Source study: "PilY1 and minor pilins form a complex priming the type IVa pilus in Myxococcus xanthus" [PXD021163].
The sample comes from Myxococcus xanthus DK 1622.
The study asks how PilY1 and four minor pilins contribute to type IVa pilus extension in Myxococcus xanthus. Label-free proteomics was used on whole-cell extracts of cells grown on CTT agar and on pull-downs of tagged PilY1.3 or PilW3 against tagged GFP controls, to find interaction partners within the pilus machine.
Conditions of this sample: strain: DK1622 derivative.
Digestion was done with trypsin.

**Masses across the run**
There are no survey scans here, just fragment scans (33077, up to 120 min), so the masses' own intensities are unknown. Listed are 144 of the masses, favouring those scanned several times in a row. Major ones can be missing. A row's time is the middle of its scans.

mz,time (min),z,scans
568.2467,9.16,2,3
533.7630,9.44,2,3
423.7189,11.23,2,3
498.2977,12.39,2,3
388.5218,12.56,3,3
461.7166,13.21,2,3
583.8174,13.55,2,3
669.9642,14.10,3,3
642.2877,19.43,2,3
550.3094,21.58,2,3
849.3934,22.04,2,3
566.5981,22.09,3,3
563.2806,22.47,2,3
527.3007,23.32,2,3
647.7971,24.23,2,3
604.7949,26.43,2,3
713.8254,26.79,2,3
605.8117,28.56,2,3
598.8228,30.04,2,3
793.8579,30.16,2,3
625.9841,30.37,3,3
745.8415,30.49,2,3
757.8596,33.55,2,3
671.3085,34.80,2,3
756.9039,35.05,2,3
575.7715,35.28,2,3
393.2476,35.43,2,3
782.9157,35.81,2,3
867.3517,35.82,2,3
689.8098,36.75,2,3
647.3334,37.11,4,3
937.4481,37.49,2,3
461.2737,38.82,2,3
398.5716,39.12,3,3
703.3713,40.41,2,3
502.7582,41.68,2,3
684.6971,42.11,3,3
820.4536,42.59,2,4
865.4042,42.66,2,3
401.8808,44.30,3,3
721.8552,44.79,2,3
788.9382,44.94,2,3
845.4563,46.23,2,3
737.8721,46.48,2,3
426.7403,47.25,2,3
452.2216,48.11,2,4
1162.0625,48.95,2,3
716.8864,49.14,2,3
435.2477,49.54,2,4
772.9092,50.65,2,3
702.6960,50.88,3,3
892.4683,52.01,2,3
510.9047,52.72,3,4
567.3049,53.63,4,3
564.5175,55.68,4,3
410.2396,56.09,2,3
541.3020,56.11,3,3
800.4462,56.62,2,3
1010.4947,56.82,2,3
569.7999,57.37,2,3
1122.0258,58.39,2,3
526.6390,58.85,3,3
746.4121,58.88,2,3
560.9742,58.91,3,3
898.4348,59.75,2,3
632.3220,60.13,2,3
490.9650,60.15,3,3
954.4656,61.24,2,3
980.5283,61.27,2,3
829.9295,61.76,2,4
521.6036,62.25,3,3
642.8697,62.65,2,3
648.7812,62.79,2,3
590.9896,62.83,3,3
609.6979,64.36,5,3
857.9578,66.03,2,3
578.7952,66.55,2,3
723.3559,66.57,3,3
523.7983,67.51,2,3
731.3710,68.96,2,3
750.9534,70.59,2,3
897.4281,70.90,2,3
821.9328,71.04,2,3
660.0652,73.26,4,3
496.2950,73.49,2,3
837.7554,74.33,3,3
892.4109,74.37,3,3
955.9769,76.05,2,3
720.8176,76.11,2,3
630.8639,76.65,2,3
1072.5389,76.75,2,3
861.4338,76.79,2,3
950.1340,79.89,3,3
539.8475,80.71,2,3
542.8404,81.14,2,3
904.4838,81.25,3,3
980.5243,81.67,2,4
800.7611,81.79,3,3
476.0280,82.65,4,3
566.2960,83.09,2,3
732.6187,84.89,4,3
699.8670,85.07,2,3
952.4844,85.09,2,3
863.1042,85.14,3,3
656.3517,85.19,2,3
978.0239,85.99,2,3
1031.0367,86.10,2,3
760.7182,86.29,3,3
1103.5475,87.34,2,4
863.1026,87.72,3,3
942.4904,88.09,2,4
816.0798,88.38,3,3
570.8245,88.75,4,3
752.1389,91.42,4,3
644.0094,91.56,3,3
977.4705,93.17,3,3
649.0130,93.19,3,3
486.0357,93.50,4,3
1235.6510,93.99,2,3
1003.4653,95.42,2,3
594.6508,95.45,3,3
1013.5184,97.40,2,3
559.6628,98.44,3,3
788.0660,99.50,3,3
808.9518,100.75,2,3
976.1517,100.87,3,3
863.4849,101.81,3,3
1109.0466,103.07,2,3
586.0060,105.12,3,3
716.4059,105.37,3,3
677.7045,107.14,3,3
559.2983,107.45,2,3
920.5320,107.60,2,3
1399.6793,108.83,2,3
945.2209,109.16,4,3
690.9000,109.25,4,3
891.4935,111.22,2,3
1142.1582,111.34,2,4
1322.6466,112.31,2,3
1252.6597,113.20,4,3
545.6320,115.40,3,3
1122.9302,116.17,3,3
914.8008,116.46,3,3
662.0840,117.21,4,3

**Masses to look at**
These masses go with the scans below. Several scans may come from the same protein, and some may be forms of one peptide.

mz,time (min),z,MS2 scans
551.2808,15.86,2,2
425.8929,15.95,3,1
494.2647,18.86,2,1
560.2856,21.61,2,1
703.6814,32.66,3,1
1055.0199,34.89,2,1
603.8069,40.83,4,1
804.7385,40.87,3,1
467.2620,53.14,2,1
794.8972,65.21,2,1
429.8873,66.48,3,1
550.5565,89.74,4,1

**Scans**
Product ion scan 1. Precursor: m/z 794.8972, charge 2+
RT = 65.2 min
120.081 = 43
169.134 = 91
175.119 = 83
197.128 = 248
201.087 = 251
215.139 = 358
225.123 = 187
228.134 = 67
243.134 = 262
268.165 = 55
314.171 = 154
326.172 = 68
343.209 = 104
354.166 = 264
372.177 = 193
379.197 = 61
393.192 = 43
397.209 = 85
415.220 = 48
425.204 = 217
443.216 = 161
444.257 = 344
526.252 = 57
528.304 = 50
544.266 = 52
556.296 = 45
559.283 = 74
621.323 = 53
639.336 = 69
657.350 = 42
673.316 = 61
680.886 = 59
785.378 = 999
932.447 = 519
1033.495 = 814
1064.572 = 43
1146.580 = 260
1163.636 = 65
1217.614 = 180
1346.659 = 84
Rank 1: ELEALTFPEDTPAR (confidence 99%)
Peak labels:
- Imm-F, 120.081
- y_1, 175.119
- int. EA, 201.087
- a_2, 215.139
- b_2-18, 225.123
- b_2, 243.134
- int. LEA, 314.171
- y_3, 343.209
- b_3-18, 354.166
- b_3, 372.177
- y_7^2, 393.192
- a_4, 415.220
- b_4-18, 425.204
- b_4, 443.216
- y_4, 444.257
- a_5, 528.304
- b_5, 556.296
- y_5, 559.283
- b_6-18, 639.336
- b_6, 657.350
- y_7, 785.378
- y_8, 932.447
- y_9, 1033.495
- y_10, 1146.580
- y_11, 1217.614
- y_12, 1346.659

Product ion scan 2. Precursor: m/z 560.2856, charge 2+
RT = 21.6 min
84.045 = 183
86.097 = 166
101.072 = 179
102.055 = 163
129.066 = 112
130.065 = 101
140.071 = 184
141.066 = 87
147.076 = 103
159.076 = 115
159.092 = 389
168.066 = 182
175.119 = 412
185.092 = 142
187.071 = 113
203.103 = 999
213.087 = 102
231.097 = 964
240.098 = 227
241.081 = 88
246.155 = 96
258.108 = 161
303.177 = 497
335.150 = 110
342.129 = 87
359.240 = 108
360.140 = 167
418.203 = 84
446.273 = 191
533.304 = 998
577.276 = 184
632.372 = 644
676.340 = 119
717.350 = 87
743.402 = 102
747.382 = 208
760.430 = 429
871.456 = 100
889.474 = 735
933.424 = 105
Rank 1: TEEQVSSLAR (confidence 99%)
Peak labels:
- Imm-E-18, 84.045
- Imm-L/I, 86.097
- Imm-Q, 101.072
- Imm-E, 102.055
- y_1, 175.119
- a_2, 203.103
- b_2-18, 213.087
- b_2, 231.097
- int. EQ-18, 240.098
- y_2, 246.155
- int. EQ, 258.108
- b_3-18, 342.129
- y_3, 359.240
- b_3, 360.140
- y_4, 446.273
- y_5, 533.304
- y_6, 632.372
- y_7-17, 743.402
- y_7, 760.430
- y_8-18, 871.456
- y_8, 889.474

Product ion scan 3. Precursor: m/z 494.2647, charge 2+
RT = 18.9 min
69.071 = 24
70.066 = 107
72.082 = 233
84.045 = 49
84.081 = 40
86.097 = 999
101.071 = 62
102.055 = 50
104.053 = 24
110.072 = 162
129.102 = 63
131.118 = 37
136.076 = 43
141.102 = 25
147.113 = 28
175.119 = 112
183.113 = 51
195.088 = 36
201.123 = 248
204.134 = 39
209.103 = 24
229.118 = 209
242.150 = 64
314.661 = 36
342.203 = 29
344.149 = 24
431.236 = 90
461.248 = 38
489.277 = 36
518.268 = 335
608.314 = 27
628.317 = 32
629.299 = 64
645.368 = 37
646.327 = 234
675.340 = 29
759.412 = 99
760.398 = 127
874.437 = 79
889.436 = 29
Rank 1: LDIQSGAQR (confidence 99%)
Peak labels:
- Imm-Q-17, 84.045
- Imm-L/I, 86.097
- Imm-Q, 101.071
- y_1, 175.119
- a_2, 201.123
- b_2, 229.118
- int. IQ, 242.150
- y_6-18^2, 314.661
- b_3, 342.203
- y_4, 431.236
- y_5, 518.268
- y_6-18, 628.317
- y_6-17, 629.299
- y_6, 646.327
- y_7, 759.412
- y_8, 874.437
Likely also present: VEDALNATR/2 at m/z 494.76, with y_4 461.248, y_6 645.368, y_7 760.398, y_8 889.436

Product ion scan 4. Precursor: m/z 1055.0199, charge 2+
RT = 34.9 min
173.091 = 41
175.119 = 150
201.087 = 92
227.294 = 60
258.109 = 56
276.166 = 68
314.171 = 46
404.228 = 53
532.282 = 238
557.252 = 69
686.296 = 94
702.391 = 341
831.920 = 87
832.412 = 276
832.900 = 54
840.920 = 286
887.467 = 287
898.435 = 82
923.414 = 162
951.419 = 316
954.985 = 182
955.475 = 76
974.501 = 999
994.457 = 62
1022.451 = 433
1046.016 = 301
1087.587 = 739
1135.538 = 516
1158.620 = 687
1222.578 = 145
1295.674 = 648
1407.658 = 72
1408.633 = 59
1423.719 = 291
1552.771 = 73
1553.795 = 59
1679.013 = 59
Rank 1: AELDQEQHAISGQGLGAQTR (confidence 99%)
Peak labels:
- a_2, 173.091
- y_1, 175.119
- b_2, 201.087
- int. QE, 258.109
- y_2, 276.166
- b_3, 314.171
- y_3, 404.228
- y_5, 532.282
- b_5, 557.252
- b_6, 686.296
- y_7, 702.391
- y_16-18^2, 831.920
- y_16-17^2, 832.412
- y_16^2, 840.920
- y_9, 887.467
- y_17^2, 898.435
- a_8, 923.414
- b_8, 951.419
- y_18^2, 954.985
- y_10, 974.501
- a_9, 994.457
- b_9, 1022.451
- precursor-18^2, 1046.016
- y_11, 1087.587
- b_10, 1135.538
- y_12, 1158.620
- b_11, 1222.578
- y_13, 1295.674
- b_13, 1407.658
- y_14, 1423.719
- y_15, 1552.771

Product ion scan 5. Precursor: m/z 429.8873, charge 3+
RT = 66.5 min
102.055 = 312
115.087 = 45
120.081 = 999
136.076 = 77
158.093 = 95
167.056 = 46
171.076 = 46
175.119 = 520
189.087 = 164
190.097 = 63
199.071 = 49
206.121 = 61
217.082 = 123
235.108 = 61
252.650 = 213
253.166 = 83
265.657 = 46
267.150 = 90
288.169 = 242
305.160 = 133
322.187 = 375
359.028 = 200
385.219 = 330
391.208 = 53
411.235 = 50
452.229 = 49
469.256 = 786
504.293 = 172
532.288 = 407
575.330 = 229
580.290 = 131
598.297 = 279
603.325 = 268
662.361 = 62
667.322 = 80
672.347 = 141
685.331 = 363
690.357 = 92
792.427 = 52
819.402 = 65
Rank 1: LRDFASEFFR (confidence 99%)
Peak labels:
- Imm-E, 102.055
- Imm-F, 120.081
- y_1-17, 158.093
- y_1, 175.119
- int. SE-28, 189.087
- int. SE-18, 199.071
- int. SE, 217.082
- b_2-17, 253.166
- y_2-17, 305.160
- y_2, 322.187
- b_3, 385.219
- y_3, 469.256
- a_4, 504.293
- b_4, 532.288
- a_5, 575.330
- y_4-18, 580.290
- y_4, 598.297
- b_5, 603.325
- a_6, 662.361
- y_5-18, 667.322
- b_6-18, 672.347
- y_5, 685.331
- b_6, 690.357
- b_7, 819.402

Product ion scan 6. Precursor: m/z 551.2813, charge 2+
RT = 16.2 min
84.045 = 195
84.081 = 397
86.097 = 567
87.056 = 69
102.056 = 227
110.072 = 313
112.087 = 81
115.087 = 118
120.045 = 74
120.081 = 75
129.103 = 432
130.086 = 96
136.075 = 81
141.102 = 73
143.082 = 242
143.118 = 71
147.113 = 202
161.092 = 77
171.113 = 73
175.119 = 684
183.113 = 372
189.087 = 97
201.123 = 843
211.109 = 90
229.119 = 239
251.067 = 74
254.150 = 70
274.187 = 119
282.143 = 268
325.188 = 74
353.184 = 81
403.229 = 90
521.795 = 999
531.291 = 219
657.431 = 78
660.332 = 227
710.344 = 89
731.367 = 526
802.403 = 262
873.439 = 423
Rank 1: EVAAAEQEVR (confidence 99%)
Peak labels:
- Imm-E-18, 84.045
- a_1, 102.056
- Imm-R-17, 112.087
- int. AA-28, 115.087
- int. AA, 143.082
- int. VA-28, 143.118
- int. VA, 171.113
- y_1, 175.119
- a_2, 201.123
- b_2-18, 211.109
- b_2, 229.119
- y_2, 274.187
- b_3-18, 282.143
- b_4-18, 353.184
- y_3, 403.229
- y_4, 531.291
- y_5, 660.332
- y_6, 731.367
- y_7, 802.403
- y_8, 873.439

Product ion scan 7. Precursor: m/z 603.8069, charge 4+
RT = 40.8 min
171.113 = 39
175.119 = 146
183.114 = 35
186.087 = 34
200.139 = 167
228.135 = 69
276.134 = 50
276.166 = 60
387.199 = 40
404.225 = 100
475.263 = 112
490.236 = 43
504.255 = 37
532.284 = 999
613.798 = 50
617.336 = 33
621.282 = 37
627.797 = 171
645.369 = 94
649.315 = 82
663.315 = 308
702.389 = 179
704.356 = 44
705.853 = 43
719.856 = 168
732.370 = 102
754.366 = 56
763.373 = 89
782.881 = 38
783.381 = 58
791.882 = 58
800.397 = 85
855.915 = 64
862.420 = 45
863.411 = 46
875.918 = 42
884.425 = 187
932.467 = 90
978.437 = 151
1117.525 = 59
Compared with scan 4, this peptide measures about 303.17 Da heavier. Recurring here: that scan's y_1, y_2, y_3, y_5 and y_7. Shifted by that mass: that scan's b_2 to 504.255 (b_4 here), b_3 to 617.336 (b_5 here).
Rank 1: FRAELDQEQHAISGQGLGAQTR (confidence 99%)
Peak labels:
- int. GL, 171.113
- y_1, 175.119
- int. GQ, 186.087
- int. GLG, 228.135
- y_2, 276.166
- y_3-17, 387.199
- y_3, 404.225
- y_4, 475.263
- b_4, 504.255
- y_5, 532.284
- b_5, 617.336
- b_10^2, 627.797
- y_6, 645.369
- b_11^2, 663.315
- y_7, 702.389
- b_12^2, 719.856
- b_6, 732.370
- b_13-18^2, 754.366
- b_13^2, 763.373
- b_14-18^2, 782.881
- b_14-18^2 isotope, 783.381
- b_14^2, 791.882
- b_15^2, 855.915
- b_16-17^2, 875.918
- b_16^2, 884.425
- b_9, 1117.525

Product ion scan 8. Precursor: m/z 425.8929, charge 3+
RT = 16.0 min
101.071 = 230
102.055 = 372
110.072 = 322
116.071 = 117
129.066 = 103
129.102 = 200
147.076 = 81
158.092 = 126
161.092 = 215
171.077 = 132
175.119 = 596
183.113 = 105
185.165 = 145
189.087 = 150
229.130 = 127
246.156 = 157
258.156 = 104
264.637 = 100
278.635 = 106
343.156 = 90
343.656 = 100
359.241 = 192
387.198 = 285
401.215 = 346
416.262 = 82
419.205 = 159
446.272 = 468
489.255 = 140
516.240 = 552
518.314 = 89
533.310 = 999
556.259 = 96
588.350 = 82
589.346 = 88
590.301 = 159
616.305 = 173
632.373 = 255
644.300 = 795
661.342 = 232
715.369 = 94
Relative to scan 2, the neutral mass is about 156.10 Da heavier. The peaks in common include that scan's y_1, y_2, y_3, y_4 and y_6. Shifted by that mass: scan 2's b_2 to 387.198 (b_3 here), b_3 to 516.240 (b_4 here).
Rank 1: RTEEQVSSLAR (confidence 99%)
Peak labels:
- Imm-Q, 101.071
- Imm-E, 102.055
- y_1-17, 158.092
- y_1, 175.119
- y_2-17, 229.130
- y_2, 246.156
- b_2, 258.156
- y_3, 359.241
- b_3, 387.198
- y_4, 446.272
- b_4, 516.240
- a_5, 616.305
- y_6, 632.373
- b_5, 644.300
Likely also present: RFDHEATLAGR/3 at m/z 424.89, with y_4 416.262, b_3 419.205, b_4 556.259, y_6 588.350

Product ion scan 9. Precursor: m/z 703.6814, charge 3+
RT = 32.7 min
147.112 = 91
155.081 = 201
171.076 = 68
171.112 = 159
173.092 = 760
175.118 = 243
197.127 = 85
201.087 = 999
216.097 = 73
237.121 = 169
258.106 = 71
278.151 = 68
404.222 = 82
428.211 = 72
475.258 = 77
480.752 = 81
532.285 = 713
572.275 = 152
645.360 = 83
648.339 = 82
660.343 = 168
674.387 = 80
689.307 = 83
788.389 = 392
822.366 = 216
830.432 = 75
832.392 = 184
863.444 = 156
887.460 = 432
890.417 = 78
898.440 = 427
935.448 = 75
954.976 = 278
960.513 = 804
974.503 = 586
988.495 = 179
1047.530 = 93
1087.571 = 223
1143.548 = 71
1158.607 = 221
Same neutral mass as scan 4, at another charge, but 2 min earlier. Shared peaks include that scan's y_3, y_5, y_9, y_10, y_11, y_12, y_17^2 and y_18^2.
Rank 1: AELDQEQHAISGQGLGAQTR (confidence 99%)
Peak labels:
- int. GL, 171.112
- a_2, 173.092
- y_1, 175.118
- b_2, 201.087
- int. QE, 258.106
- y_3, 404.222
- y_4, 475.258
- y_5, 532.285
- y_6, 645.360
- y_13^2, 648.339
- y_8, 830.432
- y_16-17^2, 832.392
- y_9, 887.460
- y_17^2, 898.440
- y_18^2, 954.976
- y_10, 974.503
- y_11, 1087.571
- y_12, 1158.607

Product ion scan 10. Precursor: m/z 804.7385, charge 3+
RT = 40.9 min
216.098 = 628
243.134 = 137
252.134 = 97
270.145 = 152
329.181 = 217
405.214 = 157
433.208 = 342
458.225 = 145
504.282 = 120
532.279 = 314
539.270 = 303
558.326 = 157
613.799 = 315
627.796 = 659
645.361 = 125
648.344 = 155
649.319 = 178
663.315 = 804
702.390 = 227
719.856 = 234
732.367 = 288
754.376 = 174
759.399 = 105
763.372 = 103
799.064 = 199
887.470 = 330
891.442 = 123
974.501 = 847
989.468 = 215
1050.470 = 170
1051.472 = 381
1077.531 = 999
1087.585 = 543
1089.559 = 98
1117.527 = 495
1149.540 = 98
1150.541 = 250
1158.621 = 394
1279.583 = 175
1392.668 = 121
The same neutral mass as scan 7, in a different charge state and at about the same time. Shared peaks include that scan's b_9, b_10^2, b_11^2, b_12^2, b_13^2, y_5, y_6 and y_7.
Rank 1: FRAELDQEQHAISGQGLGAQTR (confidence 90%)
Peak labels:
- int. EL, 243.134
- y_5, 532.279
- b_10^2, 627.796
- y_6, 645.361
- y_13^2, 648.344
- b_11^2, 663.315
- y_7, 702.390
- b_12^2, 719.856
- b_6, 732.367
- b_13^2, 763.372
- precursor-17^3, 799.064
- y_9, 887.470
- y_10, 974.501
- b_8, 989.468
- y_11, 1087.585
- b_9, 1117.527
- y_12, 1158.621
Likely also present: SQLEVC[+57.0215]MNSPATAAK/2 at m/z 803.88, with b_2 216.098, b_3 329.181, b_4 458.225, y_6 558.326, y_8 759.399, y_10 1050.470, y_11 1149.540

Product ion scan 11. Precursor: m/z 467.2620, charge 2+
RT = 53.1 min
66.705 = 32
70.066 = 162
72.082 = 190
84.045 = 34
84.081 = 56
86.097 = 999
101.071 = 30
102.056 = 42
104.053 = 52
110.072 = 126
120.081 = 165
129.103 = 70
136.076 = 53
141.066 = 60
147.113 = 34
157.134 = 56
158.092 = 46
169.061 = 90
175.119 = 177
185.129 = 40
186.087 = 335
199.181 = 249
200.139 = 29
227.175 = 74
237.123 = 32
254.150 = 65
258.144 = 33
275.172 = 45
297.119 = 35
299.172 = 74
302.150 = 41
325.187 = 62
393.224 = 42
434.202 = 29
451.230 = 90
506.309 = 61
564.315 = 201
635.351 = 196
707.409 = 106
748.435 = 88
Rank 1: ANLAIFER (confidence 99%)
Peak labels:
- Imm-E-18, 84.045
- Imm-L/I, 86.097
- Imm-E, 102.056
- Imm-F, 120.081
- int. LA-28, 157.134
- a_2, 158.092
- b_2-17, 169.061
- y_1, 175.119
- int. LA, 185.129
- b_2, 186.087
- b_3, 299.172
- y_3-17, 434.202
- y_3, 451.230
- y_4, 564.315
- y_5, 635.351
- y_6, 748.435

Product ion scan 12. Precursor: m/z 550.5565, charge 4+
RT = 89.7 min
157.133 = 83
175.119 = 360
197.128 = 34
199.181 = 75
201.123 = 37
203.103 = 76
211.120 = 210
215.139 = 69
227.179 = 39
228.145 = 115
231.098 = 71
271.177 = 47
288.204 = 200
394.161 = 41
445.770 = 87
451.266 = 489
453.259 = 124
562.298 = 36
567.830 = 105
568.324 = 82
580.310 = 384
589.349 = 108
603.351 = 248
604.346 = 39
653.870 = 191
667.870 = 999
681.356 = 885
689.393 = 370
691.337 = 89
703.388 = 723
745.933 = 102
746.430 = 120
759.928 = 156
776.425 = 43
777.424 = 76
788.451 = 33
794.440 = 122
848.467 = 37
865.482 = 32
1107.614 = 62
Rank 1: ARPAGPALRPFAEALTEYLR (confidence 99%)
Peak labels:
- y_1, 175.119
- int. LT-18, 197.128
- int. TE-28, 203.103
- b_2-17, 211.120
- int. LT, 215.139
- b_2, 228.145
- int. TE, 231.098
- y_2-17, 271.177
- y_2, 288.204
- int. TEY, 394.161
- b_9^2, 445.770
- y_3, 451.266
- b_5, 453.259
- y_4-18, 562.298
- b_11^2, 567.830
- y_4, 580.310
- b_12^2, 603.351
- b_13^2, 667.870
- y_5, 681.356
- b_14^2, 703.388
- b_15^2, 759.928
- y_6-18, 776.425
- y_6, 794.440
- y_7, 865.482

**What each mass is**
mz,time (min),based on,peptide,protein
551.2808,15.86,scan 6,EVAAAEQEVR,Uncharacterized protein (Q1D439)
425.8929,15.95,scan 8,RTEEQVSSLAR,Uncharacterized protein (Q1D439)
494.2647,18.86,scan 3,LDIQSGAQR,Uncharacterized protein (Q1D439)
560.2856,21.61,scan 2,TEEQVSSLAR,Uncharacterized protein (Q1D439)
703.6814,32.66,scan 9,AELDQEQHAISGQGLGAQTR,Uncharacterized protein (Q1D439)
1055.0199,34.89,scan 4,AELDQEQHAISGQGLGAQTR,Uncharacterized protein (Q1D439)
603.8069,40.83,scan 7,FRAELDQEQHAISGQGLGAQTR,Uncharacterized protein (Q1D439)
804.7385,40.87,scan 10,FRAELDQEQHAISGQGLGAQTR,Uncharacterized protein (Q1D439)
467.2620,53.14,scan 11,ANLAIFER,Uncharacterized protein (Q1D439)
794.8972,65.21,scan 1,ELEALTFPEDTPAR,Uncharacterized protein (Q1D439)
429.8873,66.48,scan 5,LRDFASEFFR,Uncharacterized protein (Q1D439)
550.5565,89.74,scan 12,ARPAGPALRPFAEALTEYLR,Uncharacterized protein (Q1D439)

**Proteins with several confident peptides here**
- Scans 1, 2, 3, 4, 5, 6, 7, 8, 9, 10, 11 and 12: 10 peptides of Uncharacterized protein (MXAN_4413, Q1D439). These scans cover residues 302-322, 332-367, 375-394, 398-405 and 436-454 of its 466 residues.